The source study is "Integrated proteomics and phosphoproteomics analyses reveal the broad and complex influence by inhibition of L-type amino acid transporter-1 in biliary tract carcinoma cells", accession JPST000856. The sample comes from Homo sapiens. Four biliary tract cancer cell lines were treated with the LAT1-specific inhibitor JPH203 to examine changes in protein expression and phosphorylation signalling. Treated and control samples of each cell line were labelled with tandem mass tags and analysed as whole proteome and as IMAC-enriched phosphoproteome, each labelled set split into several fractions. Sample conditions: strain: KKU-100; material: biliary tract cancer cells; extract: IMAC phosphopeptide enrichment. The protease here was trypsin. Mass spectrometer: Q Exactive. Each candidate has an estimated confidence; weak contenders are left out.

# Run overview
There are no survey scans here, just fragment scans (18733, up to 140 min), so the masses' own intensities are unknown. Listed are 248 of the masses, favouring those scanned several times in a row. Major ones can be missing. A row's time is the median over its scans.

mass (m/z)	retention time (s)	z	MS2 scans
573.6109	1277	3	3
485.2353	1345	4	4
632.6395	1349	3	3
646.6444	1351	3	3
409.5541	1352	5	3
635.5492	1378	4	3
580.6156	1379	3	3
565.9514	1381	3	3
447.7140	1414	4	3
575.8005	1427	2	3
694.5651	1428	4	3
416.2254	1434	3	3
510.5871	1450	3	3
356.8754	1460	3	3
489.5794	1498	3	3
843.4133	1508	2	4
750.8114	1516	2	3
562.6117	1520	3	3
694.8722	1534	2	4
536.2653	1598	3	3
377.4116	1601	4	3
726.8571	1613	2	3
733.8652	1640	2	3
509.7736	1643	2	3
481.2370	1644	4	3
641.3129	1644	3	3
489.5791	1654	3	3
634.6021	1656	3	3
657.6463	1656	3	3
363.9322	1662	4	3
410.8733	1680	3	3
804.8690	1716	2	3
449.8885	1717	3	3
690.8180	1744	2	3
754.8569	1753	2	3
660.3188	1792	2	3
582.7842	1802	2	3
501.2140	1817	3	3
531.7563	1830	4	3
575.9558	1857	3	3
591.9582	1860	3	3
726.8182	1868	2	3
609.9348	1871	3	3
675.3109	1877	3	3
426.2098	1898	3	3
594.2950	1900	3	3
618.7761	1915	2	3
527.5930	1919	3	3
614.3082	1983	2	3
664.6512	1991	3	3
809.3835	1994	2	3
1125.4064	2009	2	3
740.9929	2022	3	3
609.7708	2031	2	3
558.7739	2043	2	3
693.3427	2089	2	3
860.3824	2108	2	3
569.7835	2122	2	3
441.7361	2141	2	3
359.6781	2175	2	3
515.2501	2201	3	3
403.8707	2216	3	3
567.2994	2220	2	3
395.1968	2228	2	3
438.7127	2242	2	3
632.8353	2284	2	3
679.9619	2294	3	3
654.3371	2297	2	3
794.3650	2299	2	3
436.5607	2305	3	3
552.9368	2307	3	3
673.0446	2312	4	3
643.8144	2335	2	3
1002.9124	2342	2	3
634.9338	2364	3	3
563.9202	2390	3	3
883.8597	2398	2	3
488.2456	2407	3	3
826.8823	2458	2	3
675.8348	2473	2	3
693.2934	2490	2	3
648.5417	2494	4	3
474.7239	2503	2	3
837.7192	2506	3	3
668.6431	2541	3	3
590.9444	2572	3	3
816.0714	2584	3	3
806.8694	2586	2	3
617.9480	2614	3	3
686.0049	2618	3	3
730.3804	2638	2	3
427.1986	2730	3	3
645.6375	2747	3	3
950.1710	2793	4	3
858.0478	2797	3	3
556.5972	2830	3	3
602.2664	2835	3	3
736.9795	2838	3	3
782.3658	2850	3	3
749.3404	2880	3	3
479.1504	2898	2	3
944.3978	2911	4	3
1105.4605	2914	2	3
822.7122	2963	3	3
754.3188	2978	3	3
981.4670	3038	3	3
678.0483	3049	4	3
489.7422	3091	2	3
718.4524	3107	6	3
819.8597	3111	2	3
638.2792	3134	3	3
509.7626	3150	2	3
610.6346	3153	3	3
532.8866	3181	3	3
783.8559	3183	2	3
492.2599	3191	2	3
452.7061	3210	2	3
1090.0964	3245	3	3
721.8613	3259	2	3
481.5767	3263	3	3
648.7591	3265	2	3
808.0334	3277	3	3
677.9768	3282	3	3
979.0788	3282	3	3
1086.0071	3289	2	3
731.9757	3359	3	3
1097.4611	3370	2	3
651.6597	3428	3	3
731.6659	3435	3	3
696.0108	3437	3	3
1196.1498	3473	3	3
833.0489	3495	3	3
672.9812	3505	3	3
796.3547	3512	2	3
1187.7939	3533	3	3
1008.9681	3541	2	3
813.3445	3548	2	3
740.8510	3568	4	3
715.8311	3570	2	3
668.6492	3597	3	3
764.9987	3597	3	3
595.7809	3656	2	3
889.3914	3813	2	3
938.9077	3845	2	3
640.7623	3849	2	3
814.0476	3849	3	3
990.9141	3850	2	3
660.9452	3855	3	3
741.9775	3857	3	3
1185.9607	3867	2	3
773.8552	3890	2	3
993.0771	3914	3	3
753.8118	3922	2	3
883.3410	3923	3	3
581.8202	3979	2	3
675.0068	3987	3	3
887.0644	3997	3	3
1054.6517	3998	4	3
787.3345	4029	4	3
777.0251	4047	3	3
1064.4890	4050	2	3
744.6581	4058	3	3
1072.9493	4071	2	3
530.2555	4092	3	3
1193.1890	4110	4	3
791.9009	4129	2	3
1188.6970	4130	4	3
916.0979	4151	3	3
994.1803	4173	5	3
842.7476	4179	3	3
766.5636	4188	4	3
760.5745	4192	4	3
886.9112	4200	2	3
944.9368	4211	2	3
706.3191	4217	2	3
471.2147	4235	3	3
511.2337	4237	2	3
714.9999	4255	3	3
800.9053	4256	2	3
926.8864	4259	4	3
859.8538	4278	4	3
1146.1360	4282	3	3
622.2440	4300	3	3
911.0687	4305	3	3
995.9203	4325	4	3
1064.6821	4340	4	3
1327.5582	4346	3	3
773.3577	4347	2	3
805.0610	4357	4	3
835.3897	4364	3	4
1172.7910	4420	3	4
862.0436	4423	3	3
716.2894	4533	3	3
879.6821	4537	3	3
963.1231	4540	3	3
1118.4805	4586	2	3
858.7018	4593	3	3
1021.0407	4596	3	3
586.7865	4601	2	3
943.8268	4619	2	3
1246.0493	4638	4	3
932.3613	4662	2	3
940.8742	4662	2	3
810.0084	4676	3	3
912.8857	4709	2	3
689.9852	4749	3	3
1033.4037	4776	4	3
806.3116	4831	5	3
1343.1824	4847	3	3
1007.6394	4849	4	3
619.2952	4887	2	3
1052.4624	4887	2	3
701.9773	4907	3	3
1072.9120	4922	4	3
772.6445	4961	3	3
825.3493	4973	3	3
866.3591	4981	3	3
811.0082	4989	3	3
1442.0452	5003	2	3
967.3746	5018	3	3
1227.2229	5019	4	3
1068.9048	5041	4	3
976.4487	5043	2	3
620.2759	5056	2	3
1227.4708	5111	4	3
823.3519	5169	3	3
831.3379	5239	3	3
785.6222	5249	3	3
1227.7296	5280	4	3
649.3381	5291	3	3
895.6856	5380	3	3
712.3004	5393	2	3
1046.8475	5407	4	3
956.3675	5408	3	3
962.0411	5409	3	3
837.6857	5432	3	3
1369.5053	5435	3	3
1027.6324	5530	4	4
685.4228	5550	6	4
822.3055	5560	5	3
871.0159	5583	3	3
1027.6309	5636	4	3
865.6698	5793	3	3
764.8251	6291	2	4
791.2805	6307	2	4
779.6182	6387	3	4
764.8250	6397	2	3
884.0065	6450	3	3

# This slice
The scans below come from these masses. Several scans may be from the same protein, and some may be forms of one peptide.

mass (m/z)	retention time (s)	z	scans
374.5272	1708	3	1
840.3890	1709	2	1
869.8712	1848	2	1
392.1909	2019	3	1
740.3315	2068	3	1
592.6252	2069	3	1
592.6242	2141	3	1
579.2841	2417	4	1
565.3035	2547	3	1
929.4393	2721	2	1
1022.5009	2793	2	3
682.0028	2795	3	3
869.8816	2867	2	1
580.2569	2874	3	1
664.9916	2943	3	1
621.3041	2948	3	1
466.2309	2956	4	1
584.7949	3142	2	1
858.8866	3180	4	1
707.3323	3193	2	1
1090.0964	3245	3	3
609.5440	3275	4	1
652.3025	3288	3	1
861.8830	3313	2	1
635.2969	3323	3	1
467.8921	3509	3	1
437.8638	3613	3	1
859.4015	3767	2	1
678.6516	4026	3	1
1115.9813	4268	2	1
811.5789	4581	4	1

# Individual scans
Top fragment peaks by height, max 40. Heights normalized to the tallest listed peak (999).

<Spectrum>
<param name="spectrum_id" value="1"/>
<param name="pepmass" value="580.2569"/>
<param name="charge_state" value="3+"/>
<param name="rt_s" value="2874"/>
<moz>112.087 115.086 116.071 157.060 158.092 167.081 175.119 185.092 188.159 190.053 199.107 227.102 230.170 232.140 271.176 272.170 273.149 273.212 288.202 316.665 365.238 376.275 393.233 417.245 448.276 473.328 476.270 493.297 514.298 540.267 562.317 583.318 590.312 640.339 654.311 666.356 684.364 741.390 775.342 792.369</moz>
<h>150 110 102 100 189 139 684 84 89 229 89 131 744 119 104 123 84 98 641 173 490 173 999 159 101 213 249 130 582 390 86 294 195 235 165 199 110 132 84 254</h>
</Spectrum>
Top hit: [+229.1629]-YM[+15.9949]NSDTTS[+79.9663]PELR (prob. 0.95)
From: Paired amphipathic helix protein Sin3a (SIN3A, Q96ST3)
Fragment assignments:
* 112.09 = immonium R-NH3
* 158.09 = y(1)-NH3
* 175.12 = y(1)
* 199.11 = int. PE-CO
* 227.10 = int. PE
* 230.17 = intact tag
* 271.18 = y(2)-NH3
* 288.20 = y(2)
* 365.24 = a(1)
* 393.23 = b(1)
* 417.25 = y(3)
* 476.27 = b(2)-CH4SO
* 514.30 = y(4)
* 540.27 = b(2)
* 583.32 = y(5)-H3PO4
* 590.31 = b(3)-CH4SO
* 654.31 = b(3)
* 684.36 = y(6)-H3PO4
* 792.37 = b(5)-CH4SO

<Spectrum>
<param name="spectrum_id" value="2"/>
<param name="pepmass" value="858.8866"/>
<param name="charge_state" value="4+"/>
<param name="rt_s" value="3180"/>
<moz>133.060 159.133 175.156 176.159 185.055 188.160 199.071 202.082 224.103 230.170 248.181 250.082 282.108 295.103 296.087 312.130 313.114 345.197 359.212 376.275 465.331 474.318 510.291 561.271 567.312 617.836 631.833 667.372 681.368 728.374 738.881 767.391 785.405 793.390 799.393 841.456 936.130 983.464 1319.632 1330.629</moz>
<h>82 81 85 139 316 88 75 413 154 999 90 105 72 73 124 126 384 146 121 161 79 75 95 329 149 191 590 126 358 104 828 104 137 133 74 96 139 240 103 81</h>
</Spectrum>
Top hit: [+229.1629]-ESDTK[+229.1629]NEVN[+0.9840]GT[+79.9663]SEDIK[+229.1629]SEGDTQS[+79.9663]N (prob. 0.85)
From: Luc7-like protein 3 (LUC7L3, O95232)
Fragment assignments:
* 133.06 = y(1)
* 202.08 = y(2)-H3PO4
* 230.17 = intact tag
* 359.21 = b(1)
* 510.29 = b(5)++
* 561.27 = b(3)
* 567.31 = b(6)++
* 631.83 = b(7)++
* 681.37 = b(8)++
* 738.88 = b(9)++
* 767.39 = b(10)++

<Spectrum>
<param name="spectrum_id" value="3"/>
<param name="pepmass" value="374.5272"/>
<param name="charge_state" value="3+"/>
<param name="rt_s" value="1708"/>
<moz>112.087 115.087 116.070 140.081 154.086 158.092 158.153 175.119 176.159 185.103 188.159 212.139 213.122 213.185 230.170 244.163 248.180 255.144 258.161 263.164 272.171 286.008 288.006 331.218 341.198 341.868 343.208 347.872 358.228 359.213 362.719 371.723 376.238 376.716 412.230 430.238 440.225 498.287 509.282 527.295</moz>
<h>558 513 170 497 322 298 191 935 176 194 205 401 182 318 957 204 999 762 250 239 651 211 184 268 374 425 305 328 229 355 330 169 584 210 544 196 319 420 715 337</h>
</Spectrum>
Top hit: [+229.1629]-ERPS[+79.9663]APR (prob. 0.99)
From: NF-kappa-B-activating protein (NKAP, Q8N5F7)
Fragment assignments:
* 112.09 = immonium R-NH3
* 158.09 = y(1)-NH3
* 175.12 = y(1)
* 230.17 = intact tag
* 255.14 = y(2)-NH3
* 258.16 = b(2)++
* 272.17 = y(2)
* 331.22 = a(1)
* 341.20 = b(4)-H3PO4++
* 341.87 = precursor-H3PO4+++
* 343.21 = y(3)
* 359.21 = b(1)
* 376.72 = b(5)-H3PO4++
* 412.23 = y(4)-H3PO4
* 498.29 = b(2)-NH3
* 509.28 = y(5)-H3PO4

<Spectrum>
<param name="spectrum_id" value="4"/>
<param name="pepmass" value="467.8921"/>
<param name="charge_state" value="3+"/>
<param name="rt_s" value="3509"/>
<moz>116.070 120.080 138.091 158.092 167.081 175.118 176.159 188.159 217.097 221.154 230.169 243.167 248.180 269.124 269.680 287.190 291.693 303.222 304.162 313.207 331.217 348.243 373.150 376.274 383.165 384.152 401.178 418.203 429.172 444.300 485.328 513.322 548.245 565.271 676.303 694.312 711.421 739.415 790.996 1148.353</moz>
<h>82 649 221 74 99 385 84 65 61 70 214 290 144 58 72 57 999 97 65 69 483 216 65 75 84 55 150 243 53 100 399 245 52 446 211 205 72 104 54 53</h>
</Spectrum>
Top hit: [+229.1629]-TLS[+79.9663]PEFNER (prob. 0.99)
From: Extended synaptotagmin-1 (ESYT1, Q9BSJ8)
Fragment assignments:
* 120.08 = immonium F
* 158.09 = y(1)-NH3
* 175.12 = y(1)
* 230.17 = intact tag
* 303.22 = a(1)
* 304.16 = y(2)
* 331.22 = b(1)
* 401.18 = y(3)-NH3
* 418.20 = y(3)
* 444.30 = b(2)
* 513.32 = b(3)-H3PO4
* 548.25 = y(4)-NH3
* 565.27 = y(4)
* 676.30 = y(5)-H2O
* 694.31 = y(5)
* 739.42 = b(5)-H3PO4

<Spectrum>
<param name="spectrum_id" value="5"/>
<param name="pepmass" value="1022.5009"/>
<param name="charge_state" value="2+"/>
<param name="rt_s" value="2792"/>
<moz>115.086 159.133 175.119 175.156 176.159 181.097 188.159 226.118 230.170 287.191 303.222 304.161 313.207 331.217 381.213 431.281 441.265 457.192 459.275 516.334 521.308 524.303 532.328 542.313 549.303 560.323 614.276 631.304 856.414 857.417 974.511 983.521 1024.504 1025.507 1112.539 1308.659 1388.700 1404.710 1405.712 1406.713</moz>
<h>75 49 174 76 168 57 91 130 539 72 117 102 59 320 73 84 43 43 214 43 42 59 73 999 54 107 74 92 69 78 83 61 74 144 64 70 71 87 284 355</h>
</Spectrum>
Top hit: [+229.1629]-TQT[+79.9663]PPVSPAPQPTEER (prob. 0.75); alternatively [+229.1629]-TQTPPVS[+79.9663]PAPQPTEER (prob. 0.20)
Too few site-determining ions to place the modification firmly.
From: Src substrate cortactin (CTTN, Q14247)
Fragment assignments for the leading candidate:
* 175.12 = y(1)
* 226.12 = int. PQ
* 230.17 = intact tag
* 303.22 = a(1)
* 304.16 = y(2)
* 331.22 = b(1)
* 381.21 = int. PPVS
* 431.28 = a(2)
* 441.27 = b(2)-H2O
* 457.19 = int. PTEE
* 459.28 = b(2)
* 542.31 = b(3)-H3PO4
* 549.30 = int. PPVSPA
* 614.28 = y(5)-NH3
* 631.30 = y(5)
* 856.41 = y(7)
* 1024.50 = y(9)
* 1404.71 = y(13)

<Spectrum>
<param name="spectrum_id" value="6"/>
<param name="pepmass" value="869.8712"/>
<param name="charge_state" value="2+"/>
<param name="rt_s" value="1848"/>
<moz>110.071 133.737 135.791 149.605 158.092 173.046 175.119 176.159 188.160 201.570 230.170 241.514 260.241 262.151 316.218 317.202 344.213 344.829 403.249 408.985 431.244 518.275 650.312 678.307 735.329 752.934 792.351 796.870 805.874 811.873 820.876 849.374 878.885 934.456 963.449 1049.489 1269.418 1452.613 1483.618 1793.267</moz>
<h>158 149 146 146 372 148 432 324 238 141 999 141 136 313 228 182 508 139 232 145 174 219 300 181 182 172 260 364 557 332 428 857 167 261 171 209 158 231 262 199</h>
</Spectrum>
Top hit: [+229.1629]-NSSC[+57.0215]GGGISSS[+79.9663]SSSR (prob. 0.30); alternatively [+229.1629]-NSSC[+57.0215]GGGISSSSS[+79.9663]SR (prob. 0.25); alternatively [+229.1629]-NSSC[+57.0215]GGGISSSS[+79.9663]SSR (prob. 0.15); alternatively [+229.1629]-NSSC[+57.0215]GGGISS[+79.9663]SSSSR (prob. 0.15)
Too few site-determining ions to place the modification firmly.
From: Oxysterol-binding protein-related protein 11 (OSBPL11, Q9BXB4)
Fragment assignments for the leading candidate:
* 158.09 = y(1)-NH3
* 175.12 = y(1)
* 230.17 = intact tag
* 262.15 = y(2)
* 316.22 = a(1)
* 344.21 = b(1)
* 403.25 = a(2)
* 431.24 = b(2)
* 518.28 = b(3)
* 650.31 = a(4)
* 678.31 = b(4)
* 735.33 = b(5)
* 792.35 = b(6)
* 820.88 = precursor-H3PO4++
* 849.37 = b(7)
* 963.45 = y(11)-H3PO4
* 1049.49 = b(9)

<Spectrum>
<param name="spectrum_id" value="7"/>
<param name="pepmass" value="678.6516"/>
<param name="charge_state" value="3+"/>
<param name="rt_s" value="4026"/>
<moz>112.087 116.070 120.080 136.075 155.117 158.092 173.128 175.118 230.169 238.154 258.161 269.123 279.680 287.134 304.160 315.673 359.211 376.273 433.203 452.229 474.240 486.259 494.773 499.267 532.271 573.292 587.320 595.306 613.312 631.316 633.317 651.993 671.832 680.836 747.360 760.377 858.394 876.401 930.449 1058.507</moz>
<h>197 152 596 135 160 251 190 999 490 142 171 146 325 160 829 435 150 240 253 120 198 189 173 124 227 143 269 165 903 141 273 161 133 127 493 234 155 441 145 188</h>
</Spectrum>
Top hit: [+229.1629]-ERDFTS[+79.9663]LENTVEER (prob. 0.85); alternatively [+229.1629]-ERDFT[+79.9663]SLENTVEER (prob. 0.15)
Too few site-determining ions to place the modification firmly.
From: Cytoskeleton-associated protein 4 (CKAP4, Q07065)
Fragment assignments for the leading candidate:
* 112.09 = immonium R-NH3
* 120.08 = immonium F
* 158.09 = y(1)-NH3
* 175.12 = y(1)
* 230.17 = intact tag
* 258.16 = b(2)++
* 287.13 = y(2)-NH3
* 304.16 = y(2)
* 315.67 = b(3)++
* 359.21 = b(1)
* 433.20 = y(3)
* 474.24 = b(6)-H3PO4++
* 532.27 = y(4)
* 595.31 = b(8)-H3PO4++
* 613.31 = b(3)-NH3
* 633.32 = y(5)
* 747.36 = y(6)
* 760.38 = b(4)-NH3
* 858.39 = y(7)-H2O
* 876.40 = y(7)
* 1058.51 = y(9)-H3PO4

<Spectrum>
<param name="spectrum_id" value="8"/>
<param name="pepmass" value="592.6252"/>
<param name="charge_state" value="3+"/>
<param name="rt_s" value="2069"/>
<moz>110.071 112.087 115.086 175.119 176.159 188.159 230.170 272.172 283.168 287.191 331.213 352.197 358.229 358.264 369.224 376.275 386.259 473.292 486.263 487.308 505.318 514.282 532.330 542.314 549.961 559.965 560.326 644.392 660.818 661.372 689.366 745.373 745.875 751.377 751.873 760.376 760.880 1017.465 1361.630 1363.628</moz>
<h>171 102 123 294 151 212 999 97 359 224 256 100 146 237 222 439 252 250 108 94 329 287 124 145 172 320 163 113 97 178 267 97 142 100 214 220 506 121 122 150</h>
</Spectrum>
Top hit: [+229.1629]-GVSSES[+79.9663]SGDREK[+229.1629] (prob. 0.50); alternatively [+229.1629]-GVSSESS[+79.9663]GDREK[+229.1629] (prob. 0.45)
Too few site-determining ions to place the modification firmly.
From: Splicing factor 3B subunit 2 (SF3B2, Q13435)
Fragment assignments for the leading candidate:
* 112.09 = immonium R-NH3
* 230.17 = intact tag
* 287.19 = b(1)
* 331.21 = y(3)++
* 358.26 = a(2)
* 376.28 = y(1)
* 386.26 = b(2)
* 473.29 = b(3)
* 487.31 = y(2)-H2O
* 505.32 = y(2)
* 532.33 = a(4)
* 542.31 = b(4)-H2O
* 559.97 = precursor-H3PO4+++
* 560.33 = b(4)
* 644.39 = y(3)-NH3
* 661.37 = a(5)
* 689.37 = b(5)
* 1017.47 = b(9)-H3PO4

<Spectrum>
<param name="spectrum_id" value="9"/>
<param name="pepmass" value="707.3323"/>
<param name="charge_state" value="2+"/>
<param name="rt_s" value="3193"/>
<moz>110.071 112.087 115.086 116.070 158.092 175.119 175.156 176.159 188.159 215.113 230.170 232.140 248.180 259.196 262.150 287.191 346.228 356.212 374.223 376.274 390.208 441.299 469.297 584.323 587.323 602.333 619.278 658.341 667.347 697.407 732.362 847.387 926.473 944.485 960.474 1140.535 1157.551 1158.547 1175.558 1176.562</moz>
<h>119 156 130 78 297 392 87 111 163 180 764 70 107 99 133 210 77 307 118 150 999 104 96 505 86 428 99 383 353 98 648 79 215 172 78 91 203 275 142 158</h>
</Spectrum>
Top hit: [+229.1629]-GS[+79.9663]LDLGGDSAGR (prob. 0.99)
From: Heterogeneous nuclear ribonucleoprotein U (HNRNPU, Q00839)
Fragment assignments:
* 112.09 = immonium R-NH3
* 158.09 = y(1)-NH3
* 175.12 = y(1)
* 215.11 = y(2)-NH3
* 230.17 = intact tag
* 232.14 = y(2)
* 259.20 = a(1)
* 287.19 = b(1)
* 356.21 = b(2)-H3PO4
* 390.21 = y(4)
* 469.30 = b(3)-H3PO4
* 584.32 = b(4)-H3PO4
* 619.28 = y(7)
* 658.34 = precursor-H3PO4++
* 697.41 = b(5)-H3PO4
* 732.36 = y(8)
* 847.39 = y(9)
* 926.47 = b(8)-H3PO4
* 960.47 = y(10)

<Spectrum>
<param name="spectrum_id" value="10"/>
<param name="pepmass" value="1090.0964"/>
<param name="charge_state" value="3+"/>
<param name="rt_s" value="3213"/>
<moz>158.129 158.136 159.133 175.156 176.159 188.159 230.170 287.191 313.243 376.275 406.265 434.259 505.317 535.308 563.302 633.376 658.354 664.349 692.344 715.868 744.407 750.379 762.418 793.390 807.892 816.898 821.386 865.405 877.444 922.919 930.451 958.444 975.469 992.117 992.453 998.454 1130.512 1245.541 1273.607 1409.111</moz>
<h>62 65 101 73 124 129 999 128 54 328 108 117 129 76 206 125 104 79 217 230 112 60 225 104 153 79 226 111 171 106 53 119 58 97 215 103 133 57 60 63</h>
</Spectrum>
Top hit: [+229.1629]-GFEEEHK[+229.1629]DS[+79.9663]DDDS[+79.9663]S[+79.9663]DDEQEK[+229.1629] (prob. 0.99)
From: Splicing factor 3B subunit 2 (SF3B2, Q13435)
Fragment assignments:
* 230.17 = intact tag
* 287.19 = b(1)
* 376.28 = y(1)
* 406.27 = a(2)
* 434.26 = b(2)
* 505.32 = y(2)
* 535.31 = a(3)
* 563.30 = b(3)
* 633.38 = y(3)
* 658.35 = b(7)++
* 664.35 = a(4)
* 692.34 = b(4)
* 715.87 = b(8)++
* 744.41 = y(4)-H2O
* 750.38 = b(9)-H3PO4++
* 762.42 = y(4)
* 793.39 = a(5)
* 807.89 = b(10)-H3PO4++
* 821.39 = b(5)
* 865.41 = b(11)-H3PO4++
* 877.44 = y(5)
* 922.92 = b(12)-H3PO4++
* 930.45 = a(6)
* 958.44 = b(6)

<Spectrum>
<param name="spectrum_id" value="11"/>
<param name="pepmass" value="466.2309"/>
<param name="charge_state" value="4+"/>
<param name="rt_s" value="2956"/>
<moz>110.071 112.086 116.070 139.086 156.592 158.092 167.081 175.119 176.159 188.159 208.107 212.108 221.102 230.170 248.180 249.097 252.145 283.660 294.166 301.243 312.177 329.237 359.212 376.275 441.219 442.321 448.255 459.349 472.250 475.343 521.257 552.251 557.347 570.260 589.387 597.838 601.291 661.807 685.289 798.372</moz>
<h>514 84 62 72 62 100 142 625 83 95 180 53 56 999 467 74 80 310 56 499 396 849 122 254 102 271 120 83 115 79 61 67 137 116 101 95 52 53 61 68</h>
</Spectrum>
Top hit: [+229.1629]-VLDS[+79.9663]PSRLDEEHR (prob. 0.90); alternatively [+229.1629]-VLDSPS[+79.9663]RLDEEHR (prob. 0.05)
Too few site-determining ions to place the modification firmly.
From: Dystrobrevin beta (DTNB, O60941)
Fragment assignments for the leading candidate:
* 110.07 = immonium H
* 112.09 = immonium R-NH3
* 156.59 = y(2)++
* 158.09 = y(1)-NH3
* 175.12 = y(1)
* 212.11 = y(3)-H2O++
* 230.17 = intact tag
* 294.17 = y(2)-H2O
* 301.24 = a(1)
* 312.18 = y(2)
* 329.24 = b(1)
* 441.22 = y(3)
* 442.32 = b(2)
* 472.25 = int. SRLD
* 521.26 = y(8)++
* 552.25 = y(4)-H2O
* 557.35 = b(3)
* 570.26 = y(4)
* 597.84 = b(9)-H3PO4++
* 661.81 = y(11)-H3PO4++
* 685.29 = y(5)
* 798.37 = y(6)

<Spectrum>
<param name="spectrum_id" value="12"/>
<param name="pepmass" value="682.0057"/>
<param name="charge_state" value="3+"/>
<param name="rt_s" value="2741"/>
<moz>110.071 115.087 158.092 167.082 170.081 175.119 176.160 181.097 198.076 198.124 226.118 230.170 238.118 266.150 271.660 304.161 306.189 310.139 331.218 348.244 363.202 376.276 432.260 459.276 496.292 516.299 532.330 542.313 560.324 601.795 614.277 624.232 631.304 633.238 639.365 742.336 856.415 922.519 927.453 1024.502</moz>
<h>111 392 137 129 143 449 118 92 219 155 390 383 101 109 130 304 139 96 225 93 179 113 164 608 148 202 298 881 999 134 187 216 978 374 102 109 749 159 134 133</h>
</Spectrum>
Top hit: [+229.1629]-TQTPPVS[+79.9663]PAPQPTEER (prob. 0.95); alternatively [+229.1629]-TQT[+79.9663]PPVSPAPQPTEER (prob. 0.05)
Too few site-determining ions to place the modification firmly.
From: Src substrate cortactin (CTTN, Q14247)
Fragment assignments for the leading candidate:
* 158.09 = y(1)-NH3
* 175.12 = y(1)
* 198.12 = int. PQ-CO
* 226.12 = int. PQ
* 230.17 = intact tag
* 266.15 = int. PAP
* 304.16 = y(2)
* 331.22 = b(1)
* 459.28 = b(2)
* 532.33 = a(3)
* 542.31 = b(3)-H2O
* 560.32 = b(3)
* 614.28 = y(5)-NH3
* 631.30 = y(5)
* 639.37 = b(4)-H2O
* 742.34 = y(6)-NH3
* 856.42 = y(7)
* 922.52 = b(7)-H3PO4
* 927.45 = y(8)
* 1024.50 = y(9)

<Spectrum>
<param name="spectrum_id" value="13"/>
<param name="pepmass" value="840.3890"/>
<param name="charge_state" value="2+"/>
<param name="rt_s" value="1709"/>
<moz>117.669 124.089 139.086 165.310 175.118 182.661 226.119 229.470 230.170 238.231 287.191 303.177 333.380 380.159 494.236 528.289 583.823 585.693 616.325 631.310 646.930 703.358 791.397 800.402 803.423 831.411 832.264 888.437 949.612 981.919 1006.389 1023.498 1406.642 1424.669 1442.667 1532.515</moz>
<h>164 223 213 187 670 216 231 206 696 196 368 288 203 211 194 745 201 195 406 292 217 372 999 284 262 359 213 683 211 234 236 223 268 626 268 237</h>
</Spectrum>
Top hit: [+229.1629]-GGSQGSQGPS[+79.9663]PQGAR (prob. 0.99)
From: Non-structural maintenance of chromosomes element 3 homolog (NSMCE3, Q96MG7)
Fragment assignments:
* 175.12 = y(1)
* 226.12 = int. PQ
* 230.17 = intact tag
* 287.19 = b(1)
* 303.18 = y(3)
* 528.29 = y(5)
* 616.33 = b(5)
* 703.36 = b(6)
* 791.40 = precursor-H3PO4++
* 803.42 = a(7)
* 831.41 = b(7)
* 888.44 = b(8)
* 1023.50 = y(11)-H3PO4

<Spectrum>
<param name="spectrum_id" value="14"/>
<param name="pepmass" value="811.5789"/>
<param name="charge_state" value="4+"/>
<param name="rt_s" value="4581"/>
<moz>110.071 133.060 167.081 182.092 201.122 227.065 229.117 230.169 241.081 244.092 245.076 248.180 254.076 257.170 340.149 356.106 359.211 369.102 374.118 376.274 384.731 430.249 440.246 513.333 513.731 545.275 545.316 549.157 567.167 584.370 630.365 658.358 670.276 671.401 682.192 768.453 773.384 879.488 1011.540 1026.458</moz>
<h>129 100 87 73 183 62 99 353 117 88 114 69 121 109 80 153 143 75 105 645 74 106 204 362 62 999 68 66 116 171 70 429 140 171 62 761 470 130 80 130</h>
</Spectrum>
Top hit: [+229.1629]-EADIDS[+79.9663]S[+79.9663]DES[+79.9663]DIEEDIDQPSAHK[+229.1629] (prob. 0.75)
From: Cleavage and polyadenylation specificity factor subunit 2 (CPSF2, Q9P2I0), if the peptide is right
Fragment assignments:
* 110.07 = immonium H
* 201.12 = int. DI-CO
* 227.07 = int. DE-H2O
* 229.12 = int. DI
* 230.17 = intact tag
* 244.09 = int. DQ
* 245.08 = int. DE
* 257.17 = y(2)++
* 356.11 = int. EED-H2O
* 359.21 = b(1)
* 374.12 = int. EED
* 376.27 = y(1)
* 384.73 = y(5)++
* 430.25 = b(2)
* 440.25 = y(6)-NH3++
* 513.33 = y(2)
* 545.28 = b(3)
* 584.37 = y(3)
* 630.37 = a(4)
* 658.36 = b(4)
* 671.40 = y(4)
* 768.45 = y(5)
* 773.38 = b(5)
* 879.49 = y(6)-NH3
* 1011.54 = y(7)

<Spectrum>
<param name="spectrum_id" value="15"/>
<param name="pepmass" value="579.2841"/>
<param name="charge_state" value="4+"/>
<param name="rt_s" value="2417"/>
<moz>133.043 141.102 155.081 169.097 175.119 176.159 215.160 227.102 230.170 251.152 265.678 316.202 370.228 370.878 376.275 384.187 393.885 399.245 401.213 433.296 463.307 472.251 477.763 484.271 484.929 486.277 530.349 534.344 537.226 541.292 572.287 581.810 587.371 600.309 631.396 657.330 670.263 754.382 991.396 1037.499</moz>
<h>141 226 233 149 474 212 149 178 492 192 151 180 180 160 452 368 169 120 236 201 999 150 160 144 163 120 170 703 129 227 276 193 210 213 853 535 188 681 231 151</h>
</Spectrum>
Top hit: [+229.1629]-RDGPGLERS[+79.9663]PGEPGGAAPER (prob. 0.99)
From: NAD-dependent protein deacetylase sirtuin-1 (SIRT1, Q96EB6)
Fragment assignments:
* 175.12 = y(1)
* 230.17 = intact tag
* 251.15 = b(2)++
* 370.88 = b(8)+++
* 384.19 = y(3)-NH3
* 401.21 = y(3)
* 472.25 = y(4)
* 477.76 = b(7)++
* 484.27 = b(2)-NH3
* 541.29 = b(3)-NH3
* 600.31 = y(6)
* 657.33 = y(7)
* 754.38 = y(8)
* 1037.50 = y(11)

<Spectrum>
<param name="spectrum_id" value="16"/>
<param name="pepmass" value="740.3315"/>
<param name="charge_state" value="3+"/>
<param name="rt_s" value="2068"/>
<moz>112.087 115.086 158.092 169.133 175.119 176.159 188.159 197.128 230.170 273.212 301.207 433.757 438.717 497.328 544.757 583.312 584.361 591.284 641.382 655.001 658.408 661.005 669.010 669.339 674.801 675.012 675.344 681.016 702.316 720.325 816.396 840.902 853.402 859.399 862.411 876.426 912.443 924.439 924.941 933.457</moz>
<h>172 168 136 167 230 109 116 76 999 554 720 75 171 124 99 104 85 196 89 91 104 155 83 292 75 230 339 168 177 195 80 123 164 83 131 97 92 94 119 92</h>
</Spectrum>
Top hit: [+229.1629]-APVSGS[+79.9663]RS[+79.9663]PDREASGSGGR (prob. 0.98)
From: NF-kappa-B-activating protein (NKAP, Q8N5F7)
Fragment assignments:
* 112.09 = immonium R-NH3
* 158.09 = y(1)-NH3
* 169.13 = int. PV-CO
* 175.12 = y(1)
* 197.13 = int. PV
* 230.17 = intact tag
* 273.21 = a(1)
* 301.21 = b(1)
* 433.76 = b(7)-H3PO4++
* 438.72 = y(9)++
* 497.33 = b(3)
* 544.76 = y(11)++
* 584.36 = b(4)
* 591.28 = y(7)
* 641.38 = b(5)
* 702.32 = y(8)-H2O
* 720.33 = y(8)
* 859.40 = y(9)-NH3
* 876.43 = y(9)

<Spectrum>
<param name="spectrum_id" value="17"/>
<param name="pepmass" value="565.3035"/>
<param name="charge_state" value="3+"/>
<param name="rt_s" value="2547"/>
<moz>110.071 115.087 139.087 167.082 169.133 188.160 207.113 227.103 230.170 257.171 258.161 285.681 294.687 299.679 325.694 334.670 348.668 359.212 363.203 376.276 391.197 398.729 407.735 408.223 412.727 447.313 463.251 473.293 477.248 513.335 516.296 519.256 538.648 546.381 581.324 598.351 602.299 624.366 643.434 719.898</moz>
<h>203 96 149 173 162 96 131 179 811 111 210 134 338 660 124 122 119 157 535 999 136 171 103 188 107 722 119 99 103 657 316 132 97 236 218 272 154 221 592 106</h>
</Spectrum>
Top hit: [+229.1629]-ERT[+79.9663]PEEPVAK[+229.1629] (prob. 0.99)
From: Zinc finger protein 512B (ZNF512B, Q96KM6)
Fragment assignments:
* 227.10 = int. PE
* 230.17 = intact tag
* 258.16 = b(2)++
* 299.68 = b(3)-H3PO4++
* 348.67 = b(3)++
* 359.21 = b(1)
* 376.28 = y(1)
* 412.73 = b(5)-H3PO4++
* 447.31 = y(2)
* 477.25 = b(6)-H3PO4++
* 546.38 = y(3)
* 598.35 = b(3)-H3PO4
* 643.43 = y(4)

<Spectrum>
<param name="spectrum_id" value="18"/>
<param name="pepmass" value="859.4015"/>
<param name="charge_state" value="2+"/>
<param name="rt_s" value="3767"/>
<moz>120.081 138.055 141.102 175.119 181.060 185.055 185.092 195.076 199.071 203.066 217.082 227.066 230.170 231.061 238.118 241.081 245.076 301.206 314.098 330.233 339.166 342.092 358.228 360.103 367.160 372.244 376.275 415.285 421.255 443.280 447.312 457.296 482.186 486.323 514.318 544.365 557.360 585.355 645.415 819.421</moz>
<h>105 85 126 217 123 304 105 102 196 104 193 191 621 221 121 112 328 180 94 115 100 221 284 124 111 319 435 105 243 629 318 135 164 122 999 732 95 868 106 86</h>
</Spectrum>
Top hit: [+229.1629]-QVS[+79.9663]SVNEEDFVR (prob. 0.50); alternatively [+229.1629]-QVSS[+79.9663]VNEEDFVR (prob. 0.35)
Too few site-determining ions to place the modification firmly.
From: Interleukin-6 receptor subunit beta (IL6ST, P40189)
Fragment assignments for the leading candidate:
* 120.08 = immonium F
* 175.12 = y(1)
* 230.17 = intact tag
* 330.23 = a(1)
* 358.23 = b(1)
* 421.26 = y(3)
* 457.30 = b(2)

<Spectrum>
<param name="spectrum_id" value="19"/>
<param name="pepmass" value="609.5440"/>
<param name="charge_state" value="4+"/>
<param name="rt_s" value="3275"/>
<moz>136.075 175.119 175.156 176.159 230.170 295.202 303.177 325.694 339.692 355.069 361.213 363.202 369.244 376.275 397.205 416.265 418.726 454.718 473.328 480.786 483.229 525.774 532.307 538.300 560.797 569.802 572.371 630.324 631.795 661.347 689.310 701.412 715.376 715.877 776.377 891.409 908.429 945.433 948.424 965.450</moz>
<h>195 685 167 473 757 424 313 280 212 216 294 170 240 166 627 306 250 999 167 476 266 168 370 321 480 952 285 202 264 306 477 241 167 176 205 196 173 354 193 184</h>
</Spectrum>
Top hit: [+229.1629]-RYEDDGIS[+79.9663]DDEIEGK[+229.1629]R (prob. 0.99)
From: Lysine-specific demethylase 2A (KDM2A, Q9Y2K7)
Fragment assignments:
* 136.08 = immonium Y
* 175.12 = y(1)
* 230.17 = intact tag
* 295.20 = y(3)++
* 339.69 = b(3)++
* 397.21 = b(4)++
* 416.27 = y(5)++
* 454.72 = b(5)++
* 480.79 = y(6)++
* 483.23 = b(6)++
* 532.31 = b(2)-NH3
* 538.30 = y(7)++
* 572.37 = y(3)-NH3
* 630.32 = y(9)-H3PO4++
* 631.80 = b(9)-H3PO4++
* 661.35 = b(3)-NH3
* 689.31 = b(10)-H3PO4++
* 701.41 = y(4)-NH3
* 715.38 = y(11)-H3PO4++
* 715.88 = y(11)-H3PO4++ 13C
* 776.38 = b(4)-NH3
* 891.41 = b(5)-NH3
* 908.43 = b(5)
* 948.42 = b(6)-NH3
* 965.45 = b(6)

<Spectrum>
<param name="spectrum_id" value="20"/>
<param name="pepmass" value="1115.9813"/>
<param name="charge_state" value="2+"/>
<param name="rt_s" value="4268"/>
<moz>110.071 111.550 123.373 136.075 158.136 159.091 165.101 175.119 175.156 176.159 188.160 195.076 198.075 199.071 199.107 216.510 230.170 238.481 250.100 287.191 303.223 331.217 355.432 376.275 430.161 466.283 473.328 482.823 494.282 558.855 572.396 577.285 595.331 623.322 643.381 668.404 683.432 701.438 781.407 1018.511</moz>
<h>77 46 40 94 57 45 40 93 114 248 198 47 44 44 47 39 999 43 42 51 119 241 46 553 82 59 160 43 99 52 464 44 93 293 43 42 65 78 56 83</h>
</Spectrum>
Top hit: [+229.1629]-TYEWS[+79.9663]S[+79.9663]EEEEPVK[+229.1629] (prob. 0.99)
From: Atlastin-1 (ATL1, Q8WXF7)
Fragment assignments:
* 136.08 = immonium Y
* 159.09 = immonium W
* 230.17 = intact tag
* 303.22 = a(1)
* 331.22 = b(1)
* 376.28 = y(1)
* 466.28 = a(2)
* 494.28 = b(2)
* 572.40 = y(3)
* 595.33 = a(3)
* 623.32 = b(3)
* 683.43 = y(4)-H2O
* 701.44 = y(4)

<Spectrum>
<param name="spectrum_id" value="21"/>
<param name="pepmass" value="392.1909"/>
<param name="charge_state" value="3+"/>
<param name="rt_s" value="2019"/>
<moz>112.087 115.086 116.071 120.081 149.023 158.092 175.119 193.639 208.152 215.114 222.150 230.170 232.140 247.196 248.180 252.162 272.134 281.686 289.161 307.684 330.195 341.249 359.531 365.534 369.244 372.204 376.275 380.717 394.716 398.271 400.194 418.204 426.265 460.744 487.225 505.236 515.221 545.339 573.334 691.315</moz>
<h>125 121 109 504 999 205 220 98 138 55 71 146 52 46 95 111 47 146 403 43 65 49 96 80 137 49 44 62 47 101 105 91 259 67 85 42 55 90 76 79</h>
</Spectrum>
Top hit: [+229.1629]-RGFS[+79.9663]EGGR (prob. 0.99)
From: Sarcoplasmic/endoplasmic reticulum calcium ATPase regulator ARLN (ARLN, Q8WVX3)
Fragment assignments:
* 112.09 = immonium R-NH3
* 120.08 = immonium F
* 158.09 = y(1)-NH3
* 175.12 = y(1)
* 193.64 = b(1)++
* 215.11 = y(2)-NH3
* 222.15 = b(2)++
* 230.17 = intact tag
* 232.14 = y(2)
* 272.13 = y(3)-NH3
* 289.16 = y(3)
* 330.20 = b(4)-H3PO4++
* 359.53 = precursor-H3PO4+++
* 394.72 = b(5)-H3PO4++
* 400.19 = y(4)-H2O
* 418.20 = y(4)
* 426.27 = b(2)-NH3
* 487.23 = y(5)-H3PO4
* 573.33 = b(3)-NH3
* 691.32 = y(7)-H3PO4

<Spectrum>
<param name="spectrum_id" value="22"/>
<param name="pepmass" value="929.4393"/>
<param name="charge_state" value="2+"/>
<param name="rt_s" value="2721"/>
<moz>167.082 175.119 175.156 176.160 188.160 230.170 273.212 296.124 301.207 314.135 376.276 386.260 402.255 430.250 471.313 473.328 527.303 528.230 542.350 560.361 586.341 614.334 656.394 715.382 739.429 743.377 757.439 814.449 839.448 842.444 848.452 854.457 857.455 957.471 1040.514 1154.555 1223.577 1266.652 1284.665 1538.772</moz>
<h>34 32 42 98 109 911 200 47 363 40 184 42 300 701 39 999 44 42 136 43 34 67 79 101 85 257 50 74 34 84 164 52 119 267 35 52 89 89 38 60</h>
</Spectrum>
Top hit: [+229.1629]-AEPSEVDM[+15.9949]NS[+79.9663]PK[+229.1629] (prob. 0.99)
From: Nucleolar RNA helicase 2 (DDX21, Q9NR30)
Fragment assignments:
* 230.17 = intact tag
* 273.21 = a(1)
* 296.12 = int. EPS-H2O
* 301.21 = b(1)
* 314.14 = int. EPS
* 376.28 = y(1)
* 402.26 = a(2)
* 430.25 = b(2)
* 473.33 = y(2)
* 527.30 = b(3)
* 528.23 = int. PSEVD
* 542.35 = y(3)-H3PO4
* 586.34 = a(4)
* 614.33 = b(4)
* 656.39 = y(4)-H3PO4
* 715.38 = a(5)
* 743.38 = b(5)
* 814.45 = a(6)
* 842.44 = b(6)
* 957.47 = b(7)
* 1040.51 = b(8)-CH4SO
* 1154.56 = b(9)-CH4SO

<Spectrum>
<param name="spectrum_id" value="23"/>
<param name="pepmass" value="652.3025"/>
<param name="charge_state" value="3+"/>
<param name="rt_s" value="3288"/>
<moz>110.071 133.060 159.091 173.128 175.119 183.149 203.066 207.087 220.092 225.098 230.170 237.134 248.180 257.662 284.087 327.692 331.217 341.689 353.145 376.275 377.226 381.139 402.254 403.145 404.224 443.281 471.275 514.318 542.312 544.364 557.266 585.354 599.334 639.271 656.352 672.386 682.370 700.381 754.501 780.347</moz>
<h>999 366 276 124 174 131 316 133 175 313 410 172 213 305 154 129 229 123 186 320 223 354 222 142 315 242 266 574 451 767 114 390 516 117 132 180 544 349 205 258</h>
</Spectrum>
Top hit: [+229.1629]-AAAAAWEEPS[+79.9663]SGNGTAR (prob. 0.45); alternatively [+229.1629]-AAAAAWEEPSS[+79.9663]GNGTAR (prob. 0.40)
Too few site-determining ions to place the modification firmly.
From: Protein RCC2 (RCC2, Q9P258)
Fragment assignments for the leading candidate:
* 159.09 = immonium W
* 175.12 = y(1)
* 230.17 = intact tag
* 404.22 = y(4)
* 443.28 = b(3)
* 514.32 = b(4)
* 585.35 = b(5)

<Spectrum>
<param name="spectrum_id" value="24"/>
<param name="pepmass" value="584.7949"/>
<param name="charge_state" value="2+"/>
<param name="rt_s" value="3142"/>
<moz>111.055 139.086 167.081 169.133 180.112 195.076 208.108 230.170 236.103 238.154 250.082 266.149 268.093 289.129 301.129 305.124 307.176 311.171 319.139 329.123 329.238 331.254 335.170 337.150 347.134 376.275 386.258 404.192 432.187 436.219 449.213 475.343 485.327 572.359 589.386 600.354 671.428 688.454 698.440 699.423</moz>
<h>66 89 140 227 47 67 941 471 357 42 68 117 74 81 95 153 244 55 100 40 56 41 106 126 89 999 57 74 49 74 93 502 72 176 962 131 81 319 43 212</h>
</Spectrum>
Top hit: [+42.0106]-SSS[+79.9663]PVNVK[+229.1629] (prob. 0.75); alternatively [+42.0106]-SS[+79.9663]SPVNVK[+229.1629] (prob. 0.15); alternatively [+42.0106]-S[+79.9663]SSPVNVK[+229.1629] (prob. 0.05)
Too few site-determining ions to place the modification firmly.
From: Heterogeneous nuclear ribonucleoprotein U (HNRNPU, Q00839)
Fragment assignments for the leading candidate:
* 230.17 = intact tag
* 311.17 = int. PVN
* 376.28 = y(1)
* 475.34 = y(2)
* 572.36 = y(3)-NH3
* 589.39 = y(3)
* 671.43 = y(4)-NH3
* 688.45 = y(4)

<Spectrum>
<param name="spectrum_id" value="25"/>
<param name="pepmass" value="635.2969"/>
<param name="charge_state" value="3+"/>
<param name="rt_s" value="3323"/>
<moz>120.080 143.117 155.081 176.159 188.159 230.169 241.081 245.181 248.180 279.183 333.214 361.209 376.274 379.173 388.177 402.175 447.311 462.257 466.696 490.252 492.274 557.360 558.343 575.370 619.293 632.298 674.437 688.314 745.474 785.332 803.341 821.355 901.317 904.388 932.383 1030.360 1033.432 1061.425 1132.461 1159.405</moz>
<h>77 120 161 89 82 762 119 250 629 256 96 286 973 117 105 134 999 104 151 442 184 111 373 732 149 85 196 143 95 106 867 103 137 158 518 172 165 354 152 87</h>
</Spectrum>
Top hit: [+229.1629]-MEES[+79.9663]DEEAVQAK[+229.1629] (prob. 0.99)
From: Lysine-specific demethylase 2A (KDM2A, Q9Y2K7)
Fragment assignments:
* 230.17 = intact tag
* 333.21 = a(1)
* 361.21 = b(1)
* 376.27 = y(1)
* 447.31 = y(2)
* 462.26 = a(2)
* 490.25 = b(2)
* 557.36 = y(3)-H2O
* 558.34 = y(3)-NH3
* 575.37 = y(3)
* 619.29 = b(3)
* 674.44 = y(4)
* 688.31 = b(4)-H3PO4
* 745.47 = y(5)
* 803.34 = b(5)-H3PO4
* 901.32 = b(5)
* 932.38 = b(6)-H3PO4
* 1030.36 = b(6)
* 1061.43 = b(7)-H3PO4
* 1132.46 = b(8)-H3PO4
* 1159.41 = b(7)

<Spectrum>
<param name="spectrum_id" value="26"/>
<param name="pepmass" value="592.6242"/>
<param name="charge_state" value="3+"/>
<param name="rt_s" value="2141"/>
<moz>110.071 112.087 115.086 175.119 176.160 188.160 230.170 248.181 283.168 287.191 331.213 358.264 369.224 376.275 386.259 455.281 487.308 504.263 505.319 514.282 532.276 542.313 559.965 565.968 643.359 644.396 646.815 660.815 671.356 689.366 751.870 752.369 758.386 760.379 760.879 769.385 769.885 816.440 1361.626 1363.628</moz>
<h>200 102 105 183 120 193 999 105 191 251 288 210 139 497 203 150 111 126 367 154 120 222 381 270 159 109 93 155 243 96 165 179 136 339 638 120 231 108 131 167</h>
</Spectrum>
Top hit: [+229.1629]-GVS[+79.9663]SESSGDREK[+229.1629] (prob. 0.50); alternatively [+229.1629]-GVSSES[+79.9663]SGDREK[+229.1629] (prob. 0.25); alternatively [+229.1629]-GVSS[+79.9663]ESSGDREK[+229.1629] (prob. 0.10); alternatively [+229.1629]-GVSSESS[+79.9663]GDREK[+229.1629] (prob. 0.10)
Too few site-determining ions to place the modification firmly.
From: Splicing factor 3B subunit 2 (SF3B2, Q13435)
Fragment assignments for the leading candidate:
* 112.09 = immonium R-NH3
* 230.17 = intact tag
* 287.19 = b(1)
* 331.21 = y(3)++
* 358.26 = a(2)
* 376.28 = y(1)
* 386.26 = b(2)
* 455.28 = b(3)-H3PO4
* 487.31 = y(2)-H2O
* 505.32 = y(2)
* 542.31 = b(4)-H3PO4
* 559.97 = precursor-H3PO4+++
* 644.40 = y(3)-NH3
* 646.82 = y(10)-H3PO4++
* 671.36 = b(5)-H3PO4
* 758.39 = b(6)-H3PO4
* 816.44 = y(5)-NH3

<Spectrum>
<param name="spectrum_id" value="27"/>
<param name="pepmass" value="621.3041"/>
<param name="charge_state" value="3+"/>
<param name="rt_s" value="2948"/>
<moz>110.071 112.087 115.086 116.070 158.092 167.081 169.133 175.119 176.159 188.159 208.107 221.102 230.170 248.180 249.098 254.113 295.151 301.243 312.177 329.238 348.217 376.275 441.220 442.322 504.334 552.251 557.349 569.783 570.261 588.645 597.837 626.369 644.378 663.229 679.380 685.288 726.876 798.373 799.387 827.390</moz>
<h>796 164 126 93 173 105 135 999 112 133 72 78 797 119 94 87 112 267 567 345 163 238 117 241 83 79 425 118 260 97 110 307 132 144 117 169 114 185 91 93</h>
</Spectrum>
The same neutral mass as scan 11, in a different charge state and at about the same time. Shared peaks include that scan's b(2), b(3), y(1), y(2), y(3), y(4), y(5) and y(6).
Top hit: [+229.1629]-VLDS[+79.9663]PSRLDEEHR (prob. 0.70); alternatively [+229.1629]-VLDSPS[+79.9663]RLDEEHR (prob. 0.30)
Too few site-determining ions to place the modification firmly.
From: Dystrobrevin beta (DTNB, O60941)
Fragment assignments for the leading candidate:
* 110.07 = immonium H
* 112.09 = immonium R-NH3
* 158.09 = y(1)-NH3
* 175.12 = y(1)
* 230.17 = intact tag
* 295.15 = y(2)-NH3
* 301.24 = a(1)
* 312.18 = y(2)
* 329.24 = b(1)
* 441.22 = y(3)
* 442.32 = b(2)
* 552.25 = y(4)-H2O
* 557.35 = b(3)
* 569.78 = y(9)++
* 570.26 = y(4)
* 588.65 = precursor-H3PO4+++
* 597.84 = b(9)-H3PO4++
* 626.37 = b(4)-H3PO4
* 685.29 = y(5)
* 726.88 = b(11)-H3PO4++
* 798.37 = y(6)

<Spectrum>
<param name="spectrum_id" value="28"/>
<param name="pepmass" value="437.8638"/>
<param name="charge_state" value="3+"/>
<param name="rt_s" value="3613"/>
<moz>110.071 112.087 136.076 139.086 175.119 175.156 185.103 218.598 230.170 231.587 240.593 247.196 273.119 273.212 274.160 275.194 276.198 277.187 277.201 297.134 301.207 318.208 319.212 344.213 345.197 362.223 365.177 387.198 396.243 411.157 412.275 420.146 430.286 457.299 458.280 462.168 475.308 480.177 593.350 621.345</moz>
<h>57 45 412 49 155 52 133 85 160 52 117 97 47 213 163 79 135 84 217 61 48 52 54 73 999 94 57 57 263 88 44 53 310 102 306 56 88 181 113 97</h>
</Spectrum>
Top hit: no peptide assigned

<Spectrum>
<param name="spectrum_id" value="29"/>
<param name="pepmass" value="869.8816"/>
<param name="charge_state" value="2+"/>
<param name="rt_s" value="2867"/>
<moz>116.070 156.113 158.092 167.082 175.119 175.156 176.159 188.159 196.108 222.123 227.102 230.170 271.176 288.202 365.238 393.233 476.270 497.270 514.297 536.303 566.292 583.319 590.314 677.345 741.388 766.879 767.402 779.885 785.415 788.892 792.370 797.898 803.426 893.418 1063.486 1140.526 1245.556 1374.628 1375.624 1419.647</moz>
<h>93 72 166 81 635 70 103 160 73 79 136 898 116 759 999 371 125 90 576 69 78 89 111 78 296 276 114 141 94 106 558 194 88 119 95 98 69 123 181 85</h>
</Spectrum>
Top hit: [+229.1629]-YM[+15.9949]NS[+79.9663]DTTSPELR (prob. 0.40); alternatively [+229.1629]-YM[+15.9949]NSDTTS[+79.9663]PELR (prob. 0.40)
Too few site-determining ions to place the modification firmly.
From: Paired amphipathic helix protein Sin3a (SIN3A, Q96ST3)
Fragment assignments for the leading candidate:
* 158.09 = y(1)-NH3
* 175.12 = y(1)
* 227.10 = int. PE
* 230.17 = intact tag
* 271.18 = y(2)-NH3
* 288.20 = y(2)
* 365.24 = a(1)
* 393.23 = b(1)
* 476.27 = b(2)-CH4SO
* 497.27 = y(4)-NH3
* 514.30 = y(4)
* 583.32 = y(5)-H2O
* 590.31 = b(3)-CH4SO
* 785.42 = y(7)-H2O
* 803.43 = y(7)

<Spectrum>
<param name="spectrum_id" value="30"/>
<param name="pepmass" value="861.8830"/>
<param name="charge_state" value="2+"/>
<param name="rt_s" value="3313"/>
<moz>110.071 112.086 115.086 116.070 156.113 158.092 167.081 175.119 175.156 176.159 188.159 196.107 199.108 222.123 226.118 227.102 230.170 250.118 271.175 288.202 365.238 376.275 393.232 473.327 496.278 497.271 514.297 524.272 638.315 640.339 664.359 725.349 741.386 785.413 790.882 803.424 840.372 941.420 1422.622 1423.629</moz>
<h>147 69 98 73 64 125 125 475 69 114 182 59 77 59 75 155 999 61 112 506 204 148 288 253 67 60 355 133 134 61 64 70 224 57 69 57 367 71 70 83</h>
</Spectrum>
Compared with scan 1, this peptide measures about 16.00 Da lighter. Shared peaks include that scan's b(1), y(1), y(2) and y(4). Moved by the same mass: scan 1's b(2) to 524.27, b(3) to 638.32.
Top hit: [+229.1629]-YMNSDTTS[+79.9663]PELR (prob. 0.90); alternatively [+229.1629]-YMNSDTT[+79.9663]SPELR (prob. 0.10)
Too few site-determining ions to place the modification firmly.
From: Paired amphipathic helix protein Sin3a (SIN3A, Q96ST3)
Fragment assignments for the leading candidate:
* 112.09 = immonium R-NH3
* 158.09 = y(1)-NH3
* 175.12 = y(1)
* 199.11 = int. PE-CO
* 227.10 = int. PE
* 230.17 = intact tag
* 271.18 = y(2)-NH3
* 288.20 = y(2)
* 365.24 = a(1)
* 393.23 = b(1)
* 496.28 = a(2)
* 497.27 = y(4)-NH3
* 514.30 = y(4)
* 524.27 = b(2)
* 638.32 = b(3)
* 725.35 = b(4)
* 785.41 = y(7)-H3PO4
* 840.37 = b(5)
* 941.42 = b(6)

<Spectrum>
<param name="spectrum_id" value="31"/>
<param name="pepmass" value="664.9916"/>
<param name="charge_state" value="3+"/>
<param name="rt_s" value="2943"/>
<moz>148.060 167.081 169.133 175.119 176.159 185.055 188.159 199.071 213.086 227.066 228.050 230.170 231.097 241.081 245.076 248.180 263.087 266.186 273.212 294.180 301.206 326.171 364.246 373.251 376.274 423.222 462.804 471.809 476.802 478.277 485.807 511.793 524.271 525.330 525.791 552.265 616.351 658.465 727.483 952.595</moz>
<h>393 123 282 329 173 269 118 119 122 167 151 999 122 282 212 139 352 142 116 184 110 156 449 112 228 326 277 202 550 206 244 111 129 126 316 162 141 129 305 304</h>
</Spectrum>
Top hit: [+229.1629]-AK[+229.1629]S[+79.9663]PQPPVEEEDE (prob. 0.99)
From: Heterogeneous nuclear ribonucleoprotein U (HNRNPU, Q00839)
Fragment assignments:
* 148.06 = y(1)
* 230.17 = intact tag
* 245.08 = y(2)-H2O
* 263.09 = y(2)
* 273.21 = a(1)
* 294.18 = int. PPV
* 301.21 = b(1)
* 326.17 = int. PVE
* 364.25 = b(3)-H3PO4++
* 423.22 = int. PPVE
* 476.80 = b(5)-H3PO4++
* 525.33 = b(6)-H3PO4++
* 525.79 = b(5)++
* 552.27 = int. PPVEE
* 658.47 = b(2)
* 727.48 = b(3)-H3PO4
* 952.60 = b(5)-H3PO4

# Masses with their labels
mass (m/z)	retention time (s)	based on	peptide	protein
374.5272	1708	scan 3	[+229.1629]-ERPS[+79.9663]APR	NKAP
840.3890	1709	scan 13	[+229.1629]-GGSQGSQGPS[+79.9663]PQGAR	NSMCE3
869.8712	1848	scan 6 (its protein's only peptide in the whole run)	[+229.1629]-NSSC[+57.0215]GGGISSS[+79.9663]SSSR (site uncertain)	OSBPL11 (rests on one peptide)
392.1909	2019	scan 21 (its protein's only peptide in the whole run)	[+229.1629]-RGFS[+79.9663]EGGR	ARLN (rests on one peptide)
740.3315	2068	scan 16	[+229.1629]-APVSGS[+79.9663]RS[+79.9663]PDREASGSGGR	NKAP
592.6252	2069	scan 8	[+229.1629]-GVSSES[+79.9663]SGDREK[+229.1629] (site uncertain)	SF3B2
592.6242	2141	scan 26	[+229.1629]-GVS[+79.9663]SESSGDREK[+229.1629] (site uncertain)	SF3B2
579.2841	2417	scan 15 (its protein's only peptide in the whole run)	[+229.1629]-RDGPGLERS[+79.9663]PGEPGGAAPER	SIRT1 (rests on one peptide)
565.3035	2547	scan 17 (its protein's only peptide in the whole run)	[+229.1629]-ERT[+79.9663]PEEPVAK[+229.1629]	ZNF512B (rests on one peptide)
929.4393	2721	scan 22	[+229.1629]-AEPSEVDM[+15.9949]NS[+79.9663]PK[+229.1629]	DDX21
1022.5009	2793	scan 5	[+229.1629]-TQT[+79.9663]PPVSPAPQPTEER (site uncertain)	CTTN
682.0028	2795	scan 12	[+229.1629]-TQTPPVS[+79.9663]PAPQPTEER (site uncertain)	CTTN
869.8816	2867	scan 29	[+229.1629]-YM[+15.9949]NS[+79.9663]DTTSPELR (site uncertain)	SIN3A
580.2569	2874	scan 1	[+229.1629]-YM[+15.9949]NSDTTS[+79.9663]PELR	SIN3A
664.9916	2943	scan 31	[+229.1629]-AK[+229.1629]S[+79.9663]PQPPVEEEDE	HNRNPU
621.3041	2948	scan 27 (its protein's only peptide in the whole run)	[+229.1629]-VLDS[+79.9663]PSRLDEEHR (site uncertain)	DTNB (rests on one peptide)
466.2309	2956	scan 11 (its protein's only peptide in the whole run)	[+229.1629]-VLDS[+79.9663]PSRLDEEHR (site uncertain)	DTNB (rests on one peptide)
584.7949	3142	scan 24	[+42.0106]-SSS[+79.9663]PVNVK[+229.1629] (site uncertain)	HNRNPU
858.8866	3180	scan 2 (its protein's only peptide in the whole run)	[+229.1629]-ESDTK[+229.1629]NEVN[+0.9840]GT[+79.9663]SEDIK[+229.1629]SEGDTQS[+79.9663]N	LUC7L3 (rests on one peptide)
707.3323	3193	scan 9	[+229.1629]-GS[+79.9663]LDLGGDSAGR	HNRNPU
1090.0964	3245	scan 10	[+229.1629]-GFEEEHK[+229.1629]DS[+79.9663]DDDS[+79.9663]S[+79.9663]DDEQEK[+229.1629]	SF3B2
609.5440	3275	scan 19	[+229.1629]-RYEDDGIS[+79.9663]DDEIEGK[+229.1629]R	KDM2A
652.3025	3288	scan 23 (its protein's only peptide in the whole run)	[+229.1629]-AAAAAWEEPS[+79.9663]SGNGTAR (site uncertain)	RCC2 (rests on one peptide)
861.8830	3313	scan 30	[+229.1629]-YMNSDTTS[+79.9663]PELR (site uncertain)	SIN3A
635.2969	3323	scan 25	[+229.1629]-MEES[+79.9663]DEEAVQAK[+229.1629]	KDM2A
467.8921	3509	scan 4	[+229.1629]-TLS[+79.9663]PEFNER	ESYT1
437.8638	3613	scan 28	unknown	-
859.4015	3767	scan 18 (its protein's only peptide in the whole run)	[+229.1629]-QVS[+79.9663]SVNEEDFVR (site uncertain)	IL6ST (rests on one peptide)
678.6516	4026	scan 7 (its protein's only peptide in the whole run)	[+229.1629]-ERDFTS[+79.9663]LENTVEER (site uncertain)	CKAP4 (rests on one peptide)
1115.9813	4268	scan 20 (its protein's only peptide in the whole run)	[+229.1629]-TYEWS[+79.9663]S[+79.9663]EEEEPVK[+229.1629]	ATL1 (rests on one peptide)
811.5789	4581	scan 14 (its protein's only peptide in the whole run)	[+229.1629]-EADIDS[+79.9663]S[+79.9663]DES[+79.9663]DIEEDIDQPSAHK[+229.1629] (uncertain)	CPSF2, if the peptide is right (rests on one peptide)

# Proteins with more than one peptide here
- Scans 3 and 16: 2 peptides of NF-kappa-B-activating protein (NKAP, Q8N5F7). These scans cover residues 2-20 and 82-88 of its 415 residues.
- Scans 8, 10 and 26: 2 peptides of Splicing factor 3B subunit 2 (SF3B2, Q13435). These scans cover residues 341-352 and 423-442 of its 895 residues.
- Scans 9, 24 and 31: 3 peptides of Heterogeneous nuclear ribonucleoprotein U (HNRNPU, Q00839). These scans cover residues 2-9, 58-69 and 269-281 of its 825 residues.
- Scans 19 and 25: 2 peptides of Lysine-specific demethylase 2A (KDM2A, Q9Y2K7). These scans cover residues 21-36 and 689-700 of its 1162 residues.